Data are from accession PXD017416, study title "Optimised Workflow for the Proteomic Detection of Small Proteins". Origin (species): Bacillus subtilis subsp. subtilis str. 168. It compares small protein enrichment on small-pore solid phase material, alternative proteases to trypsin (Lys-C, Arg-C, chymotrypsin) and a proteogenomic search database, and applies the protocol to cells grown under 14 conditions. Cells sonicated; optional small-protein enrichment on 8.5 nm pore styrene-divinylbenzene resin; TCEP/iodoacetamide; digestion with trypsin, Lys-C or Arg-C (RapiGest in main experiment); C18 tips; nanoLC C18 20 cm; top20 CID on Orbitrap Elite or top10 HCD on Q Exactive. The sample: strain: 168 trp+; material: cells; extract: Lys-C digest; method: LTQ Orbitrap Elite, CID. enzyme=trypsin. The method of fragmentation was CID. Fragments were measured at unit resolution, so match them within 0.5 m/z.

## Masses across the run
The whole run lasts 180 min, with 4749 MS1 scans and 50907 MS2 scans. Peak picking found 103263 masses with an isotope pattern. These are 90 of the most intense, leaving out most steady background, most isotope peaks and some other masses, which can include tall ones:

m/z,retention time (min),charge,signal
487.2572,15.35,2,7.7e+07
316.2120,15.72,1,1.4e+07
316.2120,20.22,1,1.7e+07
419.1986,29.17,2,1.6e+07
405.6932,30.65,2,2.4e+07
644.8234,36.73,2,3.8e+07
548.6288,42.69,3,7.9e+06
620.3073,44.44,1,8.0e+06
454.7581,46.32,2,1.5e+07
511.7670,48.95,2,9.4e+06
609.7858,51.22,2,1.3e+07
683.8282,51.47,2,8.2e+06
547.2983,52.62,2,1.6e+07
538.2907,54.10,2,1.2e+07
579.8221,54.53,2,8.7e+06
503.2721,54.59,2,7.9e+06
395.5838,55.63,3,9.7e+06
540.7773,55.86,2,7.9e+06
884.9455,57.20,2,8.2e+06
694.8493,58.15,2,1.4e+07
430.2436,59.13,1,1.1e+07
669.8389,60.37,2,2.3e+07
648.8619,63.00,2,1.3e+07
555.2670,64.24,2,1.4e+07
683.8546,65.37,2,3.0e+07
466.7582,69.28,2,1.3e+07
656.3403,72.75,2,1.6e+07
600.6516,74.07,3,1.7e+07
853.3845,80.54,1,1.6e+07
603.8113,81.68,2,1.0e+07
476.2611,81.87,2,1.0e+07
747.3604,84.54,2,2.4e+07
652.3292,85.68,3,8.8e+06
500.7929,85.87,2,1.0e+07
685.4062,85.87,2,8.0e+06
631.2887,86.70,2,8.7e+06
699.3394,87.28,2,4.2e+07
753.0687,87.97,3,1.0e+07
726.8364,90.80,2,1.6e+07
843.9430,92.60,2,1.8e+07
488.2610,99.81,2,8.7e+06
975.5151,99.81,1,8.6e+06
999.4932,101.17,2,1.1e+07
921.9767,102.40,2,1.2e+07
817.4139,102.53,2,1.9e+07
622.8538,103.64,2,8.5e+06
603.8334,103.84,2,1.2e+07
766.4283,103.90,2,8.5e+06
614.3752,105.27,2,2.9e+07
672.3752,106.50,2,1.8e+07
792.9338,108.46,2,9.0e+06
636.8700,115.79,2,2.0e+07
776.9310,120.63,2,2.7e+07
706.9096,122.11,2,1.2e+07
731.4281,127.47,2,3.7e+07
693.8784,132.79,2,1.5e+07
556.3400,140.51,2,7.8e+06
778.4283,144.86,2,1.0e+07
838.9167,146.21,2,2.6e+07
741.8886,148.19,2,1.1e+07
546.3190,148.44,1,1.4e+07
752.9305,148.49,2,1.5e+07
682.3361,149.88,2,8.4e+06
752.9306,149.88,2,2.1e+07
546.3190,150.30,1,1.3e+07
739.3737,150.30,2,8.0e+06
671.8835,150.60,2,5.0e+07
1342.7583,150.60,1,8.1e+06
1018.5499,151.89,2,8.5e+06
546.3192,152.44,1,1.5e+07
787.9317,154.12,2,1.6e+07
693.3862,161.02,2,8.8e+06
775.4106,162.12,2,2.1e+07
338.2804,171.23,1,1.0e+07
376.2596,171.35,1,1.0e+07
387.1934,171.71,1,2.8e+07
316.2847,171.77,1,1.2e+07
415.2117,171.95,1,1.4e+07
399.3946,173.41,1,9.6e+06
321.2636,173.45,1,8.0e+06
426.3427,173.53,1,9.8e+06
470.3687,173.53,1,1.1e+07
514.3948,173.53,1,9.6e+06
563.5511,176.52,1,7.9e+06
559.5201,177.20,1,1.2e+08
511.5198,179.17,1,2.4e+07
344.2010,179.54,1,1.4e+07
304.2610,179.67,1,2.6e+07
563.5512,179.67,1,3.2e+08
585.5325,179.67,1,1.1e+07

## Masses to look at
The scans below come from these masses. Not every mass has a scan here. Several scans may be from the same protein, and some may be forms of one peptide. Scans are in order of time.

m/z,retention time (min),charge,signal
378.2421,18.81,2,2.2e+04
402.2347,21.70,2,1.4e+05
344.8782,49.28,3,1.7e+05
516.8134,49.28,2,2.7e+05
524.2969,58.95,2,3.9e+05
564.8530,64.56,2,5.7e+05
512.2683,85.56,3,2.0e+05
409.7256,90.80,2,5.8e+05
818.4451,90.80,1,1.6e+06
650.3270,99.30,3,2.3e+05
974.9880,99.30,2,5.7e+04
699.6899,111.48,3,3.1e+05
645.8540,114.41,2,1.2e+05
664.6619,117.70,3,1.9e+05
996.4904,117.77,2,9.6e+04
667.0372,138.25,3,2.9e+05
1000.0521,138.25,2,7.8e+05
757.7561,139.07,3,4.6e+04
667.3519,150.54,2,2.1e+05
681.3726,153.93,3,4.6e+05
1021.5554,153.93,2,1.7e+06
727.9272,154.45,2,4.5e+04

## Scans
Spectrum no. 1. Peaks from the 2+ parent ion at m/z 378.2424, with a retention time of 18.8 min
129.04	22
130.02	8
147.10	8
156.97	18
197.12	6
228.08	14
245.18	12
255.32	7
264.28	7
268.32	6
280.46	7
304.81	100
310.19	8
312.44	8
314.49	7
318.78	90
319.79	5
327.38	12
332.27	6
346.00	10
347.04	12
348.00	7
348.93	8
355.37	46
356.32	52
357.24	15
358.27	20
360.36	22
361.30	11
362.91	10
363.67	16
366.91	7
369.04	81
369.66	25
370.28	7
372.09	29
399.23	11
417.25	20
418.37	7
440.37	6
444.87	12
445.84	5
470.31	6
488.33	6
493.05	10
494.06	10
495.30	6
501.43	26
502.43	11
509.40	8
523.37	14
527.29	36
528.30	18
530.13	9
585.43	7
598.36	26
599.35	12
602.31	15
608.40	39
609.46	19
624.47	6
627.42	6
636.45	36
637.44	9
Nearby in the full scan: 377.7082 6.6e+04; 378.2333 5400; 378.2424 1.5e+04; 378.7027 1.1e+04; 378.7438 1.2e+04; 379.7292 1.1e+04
Match: none found

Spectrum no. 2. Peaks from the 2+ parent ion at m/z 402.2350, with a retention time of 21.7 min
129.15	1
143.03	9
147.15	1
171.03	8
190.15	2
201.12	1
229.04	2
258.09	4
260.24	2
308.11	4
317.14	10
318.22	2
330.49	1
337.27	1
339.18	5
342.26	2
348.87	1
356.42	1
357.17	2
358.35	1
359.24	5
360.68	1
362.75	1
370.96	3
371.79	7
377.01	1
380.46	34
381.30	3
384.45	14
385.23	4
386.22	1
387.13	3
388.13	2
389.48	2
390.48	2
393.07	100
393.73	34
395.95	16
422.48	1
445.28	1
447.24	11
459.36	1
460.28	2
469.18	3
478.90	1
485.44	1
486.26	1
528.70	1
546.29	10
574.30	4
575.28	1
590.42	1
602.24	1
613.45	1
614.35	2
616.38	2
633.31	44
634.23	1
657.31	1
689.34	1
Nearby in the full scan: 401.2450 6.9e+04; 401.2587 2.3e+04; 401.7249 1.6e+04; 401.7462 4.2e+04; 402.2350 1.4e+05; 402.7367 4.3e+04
Match: GLSVEK(carb)K
Confidence: 75%
Runners-up: GLSVEKK(carb) (15%)
Protein: Large ribosomal subunit protein uL4 (rplD, P42921)
Peak identities under the best match: 143.03 = a2, 171.03 = b2, 258.09 = b3, 308.11 = y5-H2O++, 317.14 = y5++, 318.22 = y2, 339.18 = b4-H2O, 357.17 = b4, 393.07 = p-H2O++, 447.24 = y3, 469.18 = b5-NH3, 546.29 = y4, 616.38 = y5-NH3, 633.31 = y5, 634.23 = y5 13C

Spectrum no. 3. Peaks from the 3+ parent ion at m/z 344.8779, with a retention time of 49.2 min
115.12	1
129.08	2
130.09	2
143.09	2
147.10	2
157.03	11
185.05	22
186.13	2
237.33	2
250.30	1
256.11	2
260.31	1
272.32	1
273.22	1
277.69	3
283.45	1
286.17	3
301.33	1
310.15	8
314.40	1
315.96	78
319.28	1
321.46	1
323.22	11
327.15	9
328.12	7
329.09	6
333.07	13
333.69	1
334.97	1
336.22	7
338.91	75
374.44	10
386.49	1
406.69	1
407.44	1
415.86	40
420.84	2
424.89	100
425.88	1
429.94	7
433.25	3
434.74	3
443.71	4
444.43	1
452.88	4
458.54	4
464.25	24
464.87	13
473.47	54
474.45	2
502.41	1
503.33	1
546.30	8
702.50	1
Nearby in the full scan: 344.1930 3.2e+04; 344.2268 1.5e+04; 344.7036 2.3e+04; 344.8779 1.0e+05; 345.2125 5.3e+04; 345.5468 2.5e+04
Match: SPTALRFLK
Confidence: 99%
Runners-up: none in contention
Protein: 1,4-dihydroxy-2-naphthoyl-CoA synthase (menB, P23966)
Peak identities: 157.03 = a2, 185.05 = b2, 286.17 = b3, 315.96 = y8+++, 374.44 = y6++, 415.86 = y7-H2O++, 424.89 = y7++, 434.74 = b8-H2O++, 443.71 = b8++, 464.25 = y8-H2O++, 473.47 = y8++, 546.30 = y4-NH3

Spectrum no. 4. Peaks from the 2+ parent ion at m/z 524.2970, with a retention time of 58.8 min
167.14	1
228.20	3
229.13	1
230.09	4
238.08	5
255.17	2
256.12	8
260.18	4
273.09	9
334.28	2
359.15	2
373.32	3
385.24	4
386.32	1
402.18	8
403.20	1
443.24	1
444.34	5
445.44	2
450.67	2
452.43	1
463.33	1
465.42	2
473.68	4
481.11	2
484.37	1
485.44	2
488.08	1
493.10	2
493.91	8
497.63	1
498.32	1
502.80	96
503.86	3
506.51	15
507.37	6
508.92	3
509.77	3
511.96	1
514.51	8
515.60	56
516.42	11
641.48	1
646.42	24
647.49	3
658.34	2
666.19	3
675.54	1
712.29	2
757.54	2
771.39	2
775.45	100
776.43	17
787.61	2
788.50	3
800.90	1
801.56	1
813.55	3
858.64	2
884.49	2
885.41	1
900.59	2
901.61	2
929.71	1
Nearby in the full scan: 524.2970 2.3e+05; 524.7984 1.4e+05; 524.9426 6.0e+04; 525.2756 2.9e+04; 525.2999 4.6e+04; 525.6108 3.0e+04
Match: TK(carb)EMAAILK
Confidence: 55%
Runners-up: (carb)-TKEMAAILK (30%)
Protein: Large ribosomal subunit protein uL4 (rplD, P42921)
Peak identities under the best match: 255.17 = b2-H2O, 256.12 = b2-NH3, 260.18 = y2, 273.09 = b2, 373.32 = y3, 385.24 = b3-NH3, 386.32 = b3-NH3 13C, 402.18 = b3, 403.20 = b3 13C, 444.34 = y4, 445.44 = y4 13C, 515.60 = p-H2O++, 646.42 = y6, 647.49 = y6 13C, 757.54 = y7-H2O, 771.39 = b7-NH3, 775.45 = y7, 776.43 = y7 13C, 788.50 = b7, 901.61 = b8

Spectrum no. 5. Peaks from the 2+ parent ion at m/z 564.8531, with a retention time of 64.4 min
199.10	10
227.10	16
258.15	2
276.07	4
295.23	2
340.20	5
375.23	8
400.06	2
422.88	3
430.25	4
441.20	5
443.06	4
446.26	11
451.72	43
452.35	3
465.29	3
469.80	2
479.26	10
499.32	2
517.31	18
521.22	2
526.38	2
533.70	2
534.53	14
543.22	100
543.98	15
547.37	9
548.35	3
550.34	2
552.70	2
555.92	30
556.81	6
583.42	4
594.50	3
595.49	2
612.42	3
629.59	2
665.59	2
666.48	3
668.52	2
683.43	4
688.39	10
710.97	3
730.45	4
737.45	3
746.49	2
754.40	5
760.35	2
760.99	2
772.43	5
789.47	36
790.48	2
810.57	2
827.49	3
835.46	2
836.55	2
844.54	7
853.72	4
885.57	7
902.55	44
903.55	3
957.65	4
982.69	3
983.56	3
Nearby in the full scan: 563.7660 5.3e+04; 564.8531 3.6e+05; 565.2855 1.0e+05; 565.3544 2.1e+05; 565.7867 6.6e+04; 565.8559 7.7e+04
Match: LLITK(carb)AAVEK
Confidence: 90%
Runners-up: none in contention
Protein: Large ribosomal subunit protein uL4 (rplD, P42921)
Peak identities: 199.10 = a2, 227.10 = b2, 276.07 = y2, 340.20 = b3, 375.23 = y3, 441.20 = b4, 446.26 = y4, 451.72 = y8++, 517.31 = y5, 555.92 = p-H2O++, 612.42 = b5, 666.48 = b6-NH3, 683.43 = b6, 688.39 = y6, 737.45 = b7-NH3, 754.40 = b7, 772.43 = y7-NH3, 789.47 = y7, 790.48 = y7 13C, 836.55 = b8-NH3, 885.57 = y8-NH3, 902.55 = y8, 903.55 = y8 13C, 982.69 = b9

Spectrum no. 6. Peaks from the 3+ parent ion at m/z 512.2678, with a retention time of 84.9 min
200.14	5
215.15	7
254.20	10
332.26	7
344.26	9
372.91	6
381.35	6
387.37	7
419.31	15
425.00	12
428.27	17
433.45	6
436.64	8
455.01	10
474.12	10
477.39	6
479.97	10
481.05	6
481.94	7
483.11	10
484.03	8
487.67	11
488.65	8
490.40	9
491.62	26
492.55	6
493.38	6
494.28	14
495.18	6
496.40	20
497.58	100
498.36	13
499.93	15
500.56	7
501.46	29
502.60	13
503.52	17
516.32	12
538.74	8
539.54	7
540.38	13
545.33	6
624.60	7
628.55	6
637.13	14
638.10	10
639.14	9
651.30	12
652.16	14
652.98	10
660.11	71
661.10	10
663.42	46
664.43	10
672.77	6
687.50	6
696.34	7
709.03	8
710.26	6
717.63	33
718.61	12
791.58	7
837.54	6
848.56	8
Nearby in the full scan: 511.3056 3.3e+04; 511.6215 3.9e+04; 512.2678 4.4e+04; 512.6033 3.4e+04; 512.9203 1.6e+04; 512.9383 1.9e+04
Match: (carb)-RKPDFGQFPRFP
Confidence: 70%
Runners-up: RK(carb)PDFGQFPRFP (10%); anything else (20%)
Protein: 1,4-dihydroxy-2-naphthoyl-CoA synthase (menB, P23966), if the peptide is right
Peak identities under the best match: 200.14 = b1, 332.26 = y5++, 344.26 = b5++, 419.31 = y3, 425.00 = y7++ or b10+++, 501.46 = b8-H2O++, 516.32 = y4, 540.38 = b4, 637.13 = b10++, 663.42 = y5, 664.43 = y5 13C, 687.50 = b5, 791.58 = y6, 848.56 = y7

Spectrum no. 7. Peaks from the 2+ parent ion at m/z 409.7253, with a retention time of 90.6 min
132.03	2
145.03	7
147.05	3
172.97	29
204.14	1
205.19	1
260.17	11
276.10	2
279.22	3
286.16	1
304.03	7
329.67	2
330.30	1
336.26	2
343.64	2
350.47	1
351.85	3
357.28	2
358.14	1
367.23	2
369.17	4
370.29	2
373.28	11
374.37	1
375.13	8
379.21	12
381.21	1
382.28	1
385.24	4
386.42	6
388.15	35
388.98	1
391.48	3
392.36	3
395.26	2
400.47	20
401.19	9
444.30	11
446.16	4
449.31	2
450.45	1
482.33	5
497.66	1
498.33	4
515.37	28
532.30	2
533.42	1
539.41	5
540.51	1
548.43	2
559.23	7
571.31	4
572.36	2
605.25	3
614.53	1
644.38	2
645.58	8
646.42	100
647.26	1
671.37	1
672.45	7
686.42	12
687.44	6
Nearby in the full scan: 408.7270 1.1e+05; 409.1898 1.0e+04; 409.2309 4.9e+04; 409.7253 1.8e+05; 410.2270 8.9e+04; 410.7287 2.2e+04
Match: (carb)-EMAAILK
Confidence: 90%
Runners-up: none in contention
Protein: Large ribosomal subunit protein uL4 (rplD, P42921)
Peak identities: 145.03 = a1, 147.05 = y1, 172.97 = b1, 260.17 = y2, 276.10 = a2, 304.03 = b2, 373.28 = y3, 374.37 = y3 13C, 375.13 = b3, 400.47 = p-H2O++, 444.30 = y4, 446.16 = b4, 498.33 = y5-NH3, 515.37 = y5, 559.23 = b5, 646.42 = y6, 647.26 = y6 13C, 672.45 = b6

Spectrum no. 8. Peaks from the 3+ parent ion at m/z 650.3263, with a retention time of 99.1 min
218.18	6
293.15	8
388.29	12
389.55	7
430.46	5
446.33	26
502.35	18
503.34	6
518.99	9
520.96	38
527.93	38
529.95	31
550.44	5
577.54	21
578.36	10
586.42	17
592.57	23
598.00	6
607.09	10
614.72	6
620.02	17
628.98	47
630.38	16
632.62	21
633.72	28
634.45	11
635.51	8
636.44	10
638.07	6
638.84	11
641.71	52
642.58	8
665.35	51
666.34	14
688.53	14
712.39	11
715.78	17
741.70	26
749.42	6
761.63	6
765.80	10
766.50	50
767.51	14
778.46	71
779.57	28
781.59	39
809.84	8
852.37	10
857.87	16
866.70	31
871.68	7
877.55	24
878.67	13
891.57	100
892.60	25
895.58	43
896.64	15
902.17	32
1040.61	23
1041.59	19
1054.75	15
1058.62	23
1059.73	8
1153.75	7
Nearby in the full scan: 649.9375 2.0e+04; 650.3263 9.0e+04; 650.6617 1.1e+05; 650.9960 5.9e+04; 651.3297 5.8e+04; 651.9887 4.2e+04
Match: RTYDEILYETYNGIAK
Confidence: 99%
Runners-up: none in contention
Protein: 1,4-dihydroxy-2-naphthoyl-CoA synthase (menB, P23966)
Peak identities: 218.18 = y2, 388.29 = y4, 446.33 = b7++, 502.35 = y5, 503.34 = y5 13C, 518.99 = b8-H2O++, 520.96 = y9-H2O++, 527.93 = b8++, 529.95 = y9++, 577.54 = y10-H2O++, 586.42 = y10++, 592.57 = b9++, 665.35 = b5 or y6, 749.42 = y7-NH3, 766.50 = y7, 767.51 = y7 13C, 778.46 = b6, 779.57 = b6 13C, 781.59 = b12++, 809.84 = b13++, 866.70 = b14++, 877.55 = y8-H2O, 878.67 = y8-H2O 13C, 891.57 = b7, 892.60 = b7 13C, 895.58 = y8, 896.64 = y8 13C, 902.17 = b15++, 1040.61 = y9-H2O, 1041.59 = y9-H2O 13C, 1058.62 = y9, 1059.73 = y9 13C, 1153.75 = y10-H2O

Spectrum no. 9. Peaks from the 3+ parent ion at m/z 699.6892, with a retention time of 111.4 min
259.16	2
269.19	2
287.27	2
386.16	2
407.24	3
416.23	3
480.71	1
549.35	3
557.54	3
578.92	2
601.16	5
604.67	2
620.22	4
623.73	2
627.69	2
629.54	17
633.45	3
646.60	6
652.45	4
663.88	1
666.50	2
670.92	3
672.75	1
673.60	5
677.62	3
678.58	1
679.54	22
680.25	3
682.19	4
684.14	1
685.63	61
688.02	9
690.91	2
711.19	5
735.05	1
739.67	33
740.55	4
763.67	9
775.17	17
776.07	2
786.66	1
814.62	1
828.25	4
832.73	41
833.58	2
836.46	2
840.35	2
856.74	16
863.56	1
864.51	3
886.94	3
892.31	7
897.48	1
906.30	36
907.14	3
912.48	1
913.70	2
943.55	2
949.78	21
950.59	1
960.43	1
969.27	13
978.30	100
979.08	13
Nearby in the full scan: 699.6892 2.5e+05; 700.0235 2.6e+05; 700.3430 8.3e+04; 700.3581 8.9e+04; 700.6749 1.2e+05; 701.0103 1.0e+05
Match: (carb)-VGSFDAGYGSGYLARIVGHK
Confidence: 90%
Runners-up: none in contention
Protein: 1,4-dihydroxy-2-naphthoyl-CoA synthase (menB, P23966)
Peak identities: 269.19 = b3-H2O, 287.27 = b3, 416.23 = b4-H2O, 557.54 = y10++, 620.22 = b6, 629.54 = y12++, 685.63 = b14-H2O++, 739.67 = y14++, 775.17 = y15++, 832.73 = y16++, 840.35 = b8, 906.30 = y17++, 949.78 = y18++, 969.27 = y19-H2O++, 978.30 = y19++

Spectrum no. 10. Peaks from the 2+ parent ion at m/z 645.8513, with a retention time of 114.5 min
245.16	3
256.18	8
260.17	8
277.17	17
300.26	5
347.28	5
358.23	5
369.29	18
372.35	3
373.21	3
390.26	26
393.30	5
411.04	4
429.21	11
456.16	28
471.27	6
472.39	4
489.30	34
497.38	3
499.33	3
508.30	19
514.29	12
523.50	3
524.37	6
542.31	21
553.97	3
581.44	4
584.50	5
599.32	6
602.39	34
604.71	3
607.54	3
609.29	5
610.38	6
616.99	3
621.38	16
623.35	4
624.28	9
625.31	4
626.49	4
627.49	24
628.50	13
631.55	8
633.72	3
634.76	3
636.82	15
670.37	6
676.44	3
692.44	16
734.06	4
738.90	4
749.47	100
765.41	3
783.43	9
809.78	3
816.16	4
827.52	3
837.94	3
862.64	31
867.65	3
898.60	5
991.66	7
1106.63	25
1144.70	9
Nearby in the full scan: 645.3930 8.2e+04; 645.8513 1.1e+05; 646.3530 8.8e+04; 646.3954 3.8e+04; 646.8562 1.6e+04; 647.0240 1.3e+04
Match: LADELGALDFVK
Confidence: 99%
Runners-up: none in contention
Protein: 7-cyano-7-deazaguanine synthase (queC, O31675)
Peak identities: 300.26 = b3, 393.30 = y3, 429.21 = b4, 508.30 = y4, 514.29 = a5, 524.37 = b5-H2O, 542.31 = b5, 553.97 = y10++, 599.32 = b6, 621.38 = y5, 636.82 = p-H2O++, 670.37 = b7, 692.44 = y6, 749.47 = y7, 765.41 = b8-H2O, 783.43 = b8, 862.64 = y8, 898.60 = b9, 991.66 = y9, 1106.63 = y10, 1144.70 = b11

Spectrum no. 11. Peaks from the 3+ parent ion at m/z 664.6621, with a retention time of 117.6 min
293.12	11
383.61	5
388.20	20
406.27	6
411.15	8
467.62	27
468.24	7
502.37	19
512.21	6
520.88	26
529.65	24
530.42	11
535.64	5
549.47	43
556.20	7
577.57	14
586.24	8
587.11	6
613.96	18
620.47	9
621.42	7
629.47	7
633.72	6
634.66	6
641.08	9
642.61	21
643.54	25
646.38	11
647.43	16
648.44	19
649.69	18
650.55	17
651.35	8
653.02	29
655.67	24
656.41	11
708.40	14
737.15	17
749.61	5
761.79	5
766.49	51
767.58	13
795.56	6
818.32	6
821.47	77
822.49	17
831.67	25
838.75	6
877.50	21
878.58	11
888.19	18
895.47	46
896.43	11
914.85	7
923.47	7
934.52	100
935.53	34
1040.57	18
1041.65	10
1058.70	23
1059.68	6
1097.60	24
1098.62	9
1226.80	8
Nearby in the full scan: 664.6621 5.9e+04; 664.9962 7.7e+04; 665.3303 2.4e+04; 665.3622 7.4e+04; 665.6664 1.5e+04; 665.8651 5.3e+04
Against scan 8, this peptide measures about 43.01 Da heavier. Recurring here: scan 8's y4, y5, y7, y8, y9 and y10++. Moved by the same mass, divided by the ion's charge: scan 8's b6 to 821.47, b7 to 934.52, b8++ to 549.47, b9++ to 613.96, b13++ to 831.67.
Match: (carb)-RTYDEILYETYNGIAK
Confidence: 70%
Runners-up: anything else (30%)
Protein: 1,4-dihydroxy-2-naphthoyl-CoA synthase (menB, P23966), if the peptide is right
Peak identities: 388.20 = y4, 502.37 = y5, 520.88 = y9-H2O++, 549.47 = b8++, 586.24 = y10++, 613.96 = b9++, 647.43 = y6-H2O, 648.44 = y6-NH3, 708.40 = b5, 737.15 = b11-H2O++, 766.49 = y7, 767.58 = y7 13C, 821.47 = b6, 822.49 = b6 13C, 831.67 = b13++, 877.50 = y8-H2O, 878.58 = y8-H2O 13C, 888.19 = b14++ or y15-H2O++, 895.47 = y8, 896.43 = y8 13C, 923.47 = b15++, 934.52 = b7, 935.53 = b7 13C, 1040.57 = y9-H2O, 1041.65 = y9-H2O 13C, 1058.70 = y9, 1059.68 = y9 13C, 1097.60 = b8, 1098.62 = b8 13C

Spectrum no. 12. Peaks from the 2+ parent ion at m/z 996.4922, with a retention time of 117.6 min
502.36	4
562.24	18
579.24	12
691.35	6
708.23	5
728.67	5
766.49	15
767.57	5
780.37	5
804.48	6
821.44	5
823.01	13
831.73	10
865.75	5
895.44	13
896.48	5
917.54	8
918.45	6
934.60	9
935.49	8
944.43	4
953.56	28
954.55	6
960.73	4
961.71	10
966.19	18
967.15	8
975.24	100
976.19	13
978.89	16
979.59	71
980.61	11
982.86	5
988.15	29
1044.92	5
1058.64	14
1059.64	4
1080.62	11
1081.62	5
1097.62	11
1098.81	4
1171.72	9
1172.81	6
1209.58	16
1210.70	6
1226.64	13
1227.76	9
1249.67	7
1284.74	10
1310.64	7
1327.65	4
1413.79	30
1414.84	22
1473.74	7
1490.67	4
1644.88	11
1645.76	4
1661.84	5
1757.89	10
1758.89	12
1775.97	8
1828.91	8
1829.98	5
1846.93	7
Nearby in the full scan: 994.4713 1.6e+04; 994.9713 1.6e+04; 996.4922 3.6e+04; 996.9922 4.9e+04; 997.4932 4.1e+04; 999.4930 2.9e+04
Compared with scan 8, the neutral mass is about 43.01 Da heavier. Recurring here: scan 8's y5, y7, y8 and y9. Moved by the same mass, divided by the ion's charge: scan 8's b6 to 821.44, b7 to 934.60, b13++ to 831.73.
Match: (carb)-RTYDEILYETYNGIAK
Confidence: 85%
Runners-up: anything else (15%)
Protein: 1,4-dihydroxy-2-naphthoyl-CoA synthase (menB, P23966)
Peak identities: 502.36 = y5, 562.24 = b4-NH3, 579.24 = b4, 691.35 = b5-NH3, 708.23 = b5, 766.49 = y7, 767.57 = y7 13C, 804.48 = b6-NH3, 821.44 = b6, 831.73 = b13++, 895.44 = y8, 896.48 = y8 13C, 917.54 = b7-NH3, 918.45 = b7-NH3 13C, 934.60 = b7, 1058.64 = y9, 1059.64 = y9 13C, 1080.62 = b8-NH3, 1081.62 = b8-NH3 13C, 1097.62 = b8, 1098.81 = b8 13C, 1171.72 = y10, 1172.81 = y10 13C, 1209.58 = b9-NH3, 1210.70 = b9-NH3 13C, 1226.64 = b9, 1227.76 = b9 13C, 1284.74 = y11, 1310.64 = b10-NH3, 1327.65 = b10, 1413.79 = y12, 1414.84 = y12 13C, 1473.74 = b11-NH3, 1490.67 = b11, 1661.84 = b13, 1757.89 = b14-NH3, 1758.89 = b14-NH3 13C, 1775.97 = y15-NH3, 1828.91 = b15-NH3, 1829.98 = b15-NH3 13C

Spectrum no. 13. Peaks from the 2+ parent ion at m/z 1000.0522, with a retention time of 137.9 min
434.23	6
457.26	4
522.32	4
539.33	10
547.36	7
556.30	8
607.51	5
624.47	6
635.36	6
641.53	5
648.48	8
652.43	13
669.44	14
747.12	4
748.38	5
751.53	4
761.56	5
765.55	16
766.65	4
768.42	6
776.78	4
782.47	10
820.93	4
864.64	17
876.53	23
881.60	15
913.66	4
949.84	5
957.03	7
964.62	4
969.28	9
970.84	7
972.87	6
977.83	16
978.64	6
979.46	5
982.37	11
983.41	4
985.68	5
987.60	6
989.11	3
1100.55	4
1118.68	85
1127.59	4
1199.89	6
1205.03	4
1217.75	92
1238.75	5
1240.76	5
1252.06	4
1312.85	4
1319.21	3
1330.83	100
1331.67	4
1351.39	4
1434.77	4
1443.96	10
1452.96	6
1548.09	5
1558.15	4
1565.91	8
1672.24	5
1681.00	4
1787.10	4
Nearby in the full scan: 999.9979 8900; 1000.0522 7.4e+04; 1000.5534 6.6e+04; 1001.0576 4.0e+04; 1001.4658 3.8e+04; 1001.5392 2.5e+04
Match: VIDNNIIVLEDLTLDTAK
Confidence: 99%
Runners-up: none in contention
Protein: Large ribosomal subunit protein uL4 (rplD, P42921)
Peak identities: 434.23 = y4, 539.33 = b5-NH3, 547.36 = y5, 556.30 = b5, 641.53 = a6, 648.48 = y6, 652.43 = b6-NH3, 669.44 = b6, 761.56 = y7, 765.55 = b7-NH3, 766.65 = b7-NH3 13C, 782.47 = b7, 864.64 = b8-NH3, 876.53 = y8, 881.60 = b8, 987.60 = y9-H2O, 1118.68 = y10, 1217.75 = y11, 1238.75 = b11, 1312.85 = y12-H2O, 1330.83 = y12, 1331.67 = y12 13C, 1434.77 = b13-H2O, 1443.96 = y13, 1452.96 = b13, 1548.09 = b14-H2O, 1565.91 = b14, 1681.00 = b15, 1787.10 = y16

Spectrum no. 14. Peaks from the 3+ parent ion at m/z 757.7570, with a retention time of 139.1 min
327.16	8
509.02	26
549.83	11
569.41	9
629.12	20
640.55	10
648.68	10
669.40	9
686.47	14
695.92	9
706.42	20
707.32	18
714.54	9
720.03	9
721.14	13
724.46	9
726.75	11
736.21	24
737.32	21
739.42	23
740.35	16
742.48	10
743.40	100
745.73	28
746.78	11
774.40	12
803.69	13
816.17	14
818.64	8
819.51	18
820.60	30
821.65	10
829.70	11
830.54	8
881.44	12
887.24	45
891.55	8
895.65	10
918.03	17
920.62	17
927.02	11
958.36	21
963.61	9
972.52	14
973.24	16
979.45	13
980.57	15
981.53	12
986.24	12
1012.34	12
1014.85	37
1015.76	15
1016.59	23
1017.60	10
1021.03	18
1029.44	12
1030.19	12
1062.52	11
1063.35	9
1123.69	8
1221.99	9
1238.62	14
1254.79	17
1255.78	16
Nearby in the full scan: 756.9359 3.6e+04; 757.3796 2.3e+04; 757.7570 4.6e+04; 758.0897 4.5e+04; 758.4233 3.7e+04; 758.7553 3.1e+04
Compared with scan 13, this peptide measures about 272.16 Da heavier. The peaks in common include that scan's b6, b8 and b11. Moved by the same mass: scan 13's y4 to 706.42 (y6 here), y5 to 819.51 (y7 here), y6 to 920.62 (y8 here).
Match: VIDNNIIVLEDLTLDTAK(carb)TK
Confidence: 80%
Runners-up: VIDNNIIVLEDLTLDTAKTK(carb) (10%)
Protein: Large ribosomal subunit protein uL4 (rplD, P42921)
Peak identities under the best match: 669.40 = b6, 695.92 = y12++, 706.42 = y6, 745.73 = y13++, 819.51 = y7, 881.44 = b8, 891.55 = b16++, 920.62 = y8, 927.02 = b17++, 972.52 = y17++, 1016.59 = y9-NH3, 1017.60 = y9-NH3 13C, 1030.19 = y18++, 1123.69 = b10, 1238.62 = b11

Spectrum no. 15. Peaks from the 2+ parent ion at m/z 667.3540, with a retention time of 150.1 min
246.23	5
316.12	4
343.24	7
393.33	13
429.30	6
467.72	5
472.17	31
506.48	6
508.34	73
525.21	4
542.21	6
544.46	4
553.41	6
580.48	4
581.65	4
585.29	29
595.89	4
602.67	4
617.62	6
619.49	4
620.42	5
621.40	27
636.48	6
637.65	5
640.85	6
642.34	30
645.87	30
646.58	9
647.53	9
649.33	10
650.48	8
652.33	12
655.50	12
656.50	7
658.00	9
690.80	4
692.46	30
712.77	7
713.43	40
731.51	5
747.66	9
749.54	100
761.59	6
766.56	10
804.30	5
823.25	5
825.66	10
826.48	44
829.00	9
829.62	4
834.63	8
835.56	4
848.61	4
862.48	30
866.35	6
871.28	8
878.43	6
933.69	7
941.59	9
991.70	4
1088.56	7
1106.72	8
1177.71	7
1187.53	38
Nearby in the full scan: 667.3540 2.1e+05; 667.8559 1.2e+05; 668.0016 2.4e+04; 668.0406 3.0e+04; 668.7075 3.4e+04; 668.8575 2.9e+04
Relative to scan 10, this peptide measures about 43.01 Da heavier. The peaks in common include that scan's y3, y4, y5, y6, y7, y8, y9 and y10. Shifted by that mass: scan 10's b3 to 343.24, b4 to 472.17, b5 to 585.29, b6 to 642.34, b7 to 713.43.
Match: (carb)-LADELGALDFVK
Confidence: 90%
Runners-up: none in contention
Protein: 7-cyano-7-deazaguanine synthase (queC, O31675)
Peak identities: 246.23 = y2, 343.24 = b3, 393.33 = y3, 472.17 = b4, 508.34 = y4, 585.29 = b5, 621.40 = y5, 642.34 = b6, 692.46 = y6, 713.43 = b7, 731.51 = y7-H2O, 749.54 = y7, 826.48 = b8, 862.48 = y8, 941.59 = b9, 991.70 = y9, 1088.56 = b10, 1106.72 = y10, 1177.71 = y11, 1187.53 = b11

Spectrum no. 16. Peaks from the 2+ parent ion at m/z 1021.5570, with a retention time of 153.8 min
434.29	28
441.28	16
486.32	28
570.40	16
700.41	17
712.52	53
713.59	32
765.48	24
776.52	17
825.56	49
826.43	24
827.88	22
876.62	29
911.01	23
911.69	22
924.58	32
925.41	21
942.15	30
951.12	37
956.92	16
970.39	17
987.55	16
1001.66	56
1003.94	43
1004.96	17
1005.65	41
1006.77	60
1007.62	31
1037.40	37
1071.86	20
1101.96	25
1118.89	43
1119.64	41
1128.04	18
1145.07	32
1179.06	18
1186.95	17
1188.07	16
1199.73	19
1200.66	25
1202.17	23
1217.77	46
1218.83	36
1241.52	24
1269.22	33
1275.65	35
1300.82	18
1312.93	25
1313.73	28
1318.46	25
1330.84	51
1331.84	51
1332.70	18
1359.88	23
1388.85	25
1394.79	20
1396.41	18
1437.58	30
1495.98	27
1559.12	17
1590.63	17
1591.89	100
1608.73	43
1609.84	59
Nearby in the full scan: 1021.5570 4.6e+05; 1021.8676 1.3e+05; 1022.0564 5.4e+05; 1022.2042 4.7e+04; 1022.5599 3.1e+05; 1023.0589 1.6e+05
Match: (carb)-VIDNNIIVLEDLTLDTAK
Confidence: 40%
Runners-up: anything else (60%)
Protein: Large ribosomal subunit protein uL4 (rplD, P42921), if the peptide is right
Peak identities: 434.29 = y4, 712.52 = b6, 713.59 = b6 13C, 825.56 = b7, 826.43 = b7 13C, 876.62 = y8, 924.58 = b8, 925.41 = b8 13C, 987.55 = y9-H2O, 1005.65 = y9, 1118.89 = y10, 1199.73 = y11-H2O, 1217.77 = y11, 1218.83 = y11 13C, 1312.93 = y12-H2O, 1330.84 = y12, 1331.84 = y12 13C, 1394.79 = b12, 1495.98 = b13

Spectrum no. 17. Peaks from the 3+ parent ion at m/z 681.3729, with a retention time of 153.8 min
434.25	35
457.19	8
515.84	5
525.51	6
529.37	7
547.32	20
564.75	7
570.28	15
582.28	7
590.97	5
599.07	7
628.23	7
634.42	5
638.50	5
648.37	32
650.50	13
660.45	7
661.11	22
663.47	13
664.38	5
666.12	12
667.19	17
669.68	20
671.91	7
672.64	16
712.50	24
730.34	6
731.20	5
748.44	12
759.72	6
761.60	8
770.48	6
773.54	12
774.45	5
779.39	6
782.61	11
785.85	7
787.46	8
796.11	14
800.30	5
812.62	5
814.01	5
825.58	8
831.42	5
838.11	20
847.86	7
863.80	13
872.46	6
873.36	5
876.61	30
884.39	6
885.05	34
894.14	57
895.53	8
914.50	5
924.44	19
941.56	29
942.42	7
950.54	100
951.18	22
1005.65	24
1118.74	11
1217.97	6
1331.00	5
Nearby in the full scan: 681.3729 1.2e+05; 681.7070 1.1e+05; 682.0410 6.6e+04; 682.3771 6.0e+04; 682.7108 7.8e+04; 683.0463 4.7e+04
Compared with scan 13, the neutral mass is about 43.01 Da heavier. Recurring here: scan 13's y4, y5, y6, y7, y8 and y10. Shifted by that mass: that scan's b6 to 712.50, b7 to 825.58, b8 to 924.44.
Match: (carb)-VIDNNIIVLEDLTLDTAK
Confidence: 80%
Runners-up: anything else (20%)
Protein: Large ribosomal subunit protein uL4 (rplD, P42921), if the peptide is right
Peak identities: 434.25 = y4, 529.37 = y5-H2O, 547.32 = y5, 582.28 = b5-NH3, 648.37 = y6, 666.12 = y12++, 712.50 = b6, 748.44 = b13++, 761.60 = y7, 779.39 = y14++, 796.11 = b14-H2O++, 825.58 = b7, 876.61 = y8, 885.05 = y16-H2O++, 894.14 = y16++, 924.44 = b8, 941.56 = y17-H2O++, 950.54 = y17++, 1005.65 = y9, 1118.74 = y10

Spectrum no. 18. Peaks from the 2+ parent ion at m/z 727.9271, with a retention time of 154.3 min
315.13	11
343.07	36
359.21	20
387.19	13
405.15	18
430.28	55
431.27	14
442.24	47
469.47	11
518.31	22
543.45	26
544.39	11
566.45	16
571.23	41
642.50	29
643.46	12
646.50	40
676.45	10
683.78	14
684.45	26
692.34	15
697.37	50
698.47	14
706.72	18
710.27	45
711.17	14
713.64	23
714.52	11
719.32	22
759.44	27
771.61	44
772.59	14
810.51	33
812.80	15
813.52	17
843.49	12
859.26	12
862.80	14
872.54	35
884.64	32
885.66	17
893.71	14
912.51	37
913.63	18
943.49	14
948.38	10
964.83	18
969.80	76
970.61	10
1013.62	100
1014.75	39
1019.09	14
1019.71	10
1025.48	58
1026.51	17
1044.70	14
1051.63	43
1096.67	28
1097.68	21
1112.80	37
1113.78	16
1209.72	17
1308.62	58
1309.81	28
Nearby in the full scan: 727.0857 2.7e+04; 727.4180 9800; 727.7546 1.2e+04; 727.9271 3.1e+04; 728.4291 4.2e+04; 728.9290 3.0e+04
Match: (carb)-DALVEIEVIALVK
Confidence: 90%
Runners-up: none in contention
Protein: 2-iminobutanoate/2-iminopropanoate deaminase (ridA, P37552)
Peak identities: 315.13 = a3, 343.07 = b3, 359.21 = y3, 430.28 = y4, 431.27 = y4 13C, 442.24 = b4, 543.45 = y5, 544.39 = y5 13C, 571.23 = b5, 642.50 = y6, 643.46 = y6 13C, 684.45 = b6, 771.61 = y7, 772.59 = y7 13C, 813.52 = b7, 884.64 = y8, 885.66 = y8 13C, 912.51 = b8, 913.63 = b8 13C, 1013.62 = y9, 1014.75 = y9 13C, 1025.48 = b9, 1026.51 = b9 13C, 1096.67 = b10, 1097.68 = b10 13C, 1112.80 = y10, 1113.78 = y10 13C, 1209.72 = b11, 1308.62 = b12, 1309.81 = b12 13C

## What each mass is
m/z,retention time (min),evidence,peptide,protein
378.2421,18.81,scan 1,unknown,-
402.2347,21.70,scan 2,GLSVEK(carb)K (site uncertain),rplD
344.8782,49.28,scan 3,SPTALRFLK,menB
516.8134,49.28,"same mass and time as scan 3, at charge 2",SPTALRFLK,menB
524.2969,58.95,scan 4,TK(carb)EMAAILK (site uncertain),rplD
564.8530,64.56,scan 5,LLITK(carb)AAVEK,rplD
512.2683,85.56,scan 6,(carb)-RKPDFGQFPRFP (uncertain),"menB, if the peptide is right"
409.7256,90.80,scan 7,(carb)-EMAAILK,rplD
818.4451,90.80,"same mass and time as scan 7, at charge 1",(carb)-EMAAILK,rplD
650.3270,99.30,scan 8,RTYDEILYETYNGIAK,menB
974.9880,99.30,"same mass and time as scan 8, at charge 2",RTYDEILYETYNGIAK,menB
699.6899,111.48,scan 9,(carb)-VGSFDAGYGSGYLARIVGHK,menB
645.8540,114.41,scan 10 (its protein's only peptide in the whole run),LADELGALDFVK,queC (rests on one peptide)
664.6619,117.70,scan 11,(carb)-RTYDEILYETYNGIAK (uncertain),"menB, if the peptide is right"
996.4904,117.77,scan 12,(carb)-RTYDEILYETYNGIAK,menB
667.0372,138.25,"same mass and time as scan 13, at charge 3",VIDNNIIVLEDLTLDTAK,rplD
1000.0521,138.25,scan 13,VIDNNIIVLEDLTLDTAK,rplD
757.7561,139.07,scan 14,VIDNNIIVLEDLTLDTAK(carb)TK (site uncertain),rplD
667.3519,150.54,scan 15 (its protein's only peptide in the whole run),(carb)-LADELGALDFVK,queC (rests on one peptide)
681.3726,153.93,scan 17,(carb)-VIDNNIIVLEDLTLDTAK (uncertain),"rplD, if the peptide is right"
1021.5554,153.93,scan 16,(carb)-VIDNNIIVLEDLTLDTAK (only a guess),"rplD, if the peptide is right"
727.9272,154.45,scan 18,(carb)-DALVEIEVIALVK,ridA

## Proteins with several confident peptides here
- Scans 2, 4, 5, 7, 13 and 14: 6 peptides of Large ribosomal subunit protein uL4 (rplD, P42921). These scans cover residues 118-151 and 192-201 of its 207 residues. Scans 16 and 17 may belong here too.
- Scans 3, 8, 9 and 12: 3 peptides of 1,4-dihydroxy-2-naphthoyl-CoA synthase (menB, P23966). These scans cover residues 8-23, 145-164 and 211-219 of its 271 residues. Scans 6 and 11 may belong here too.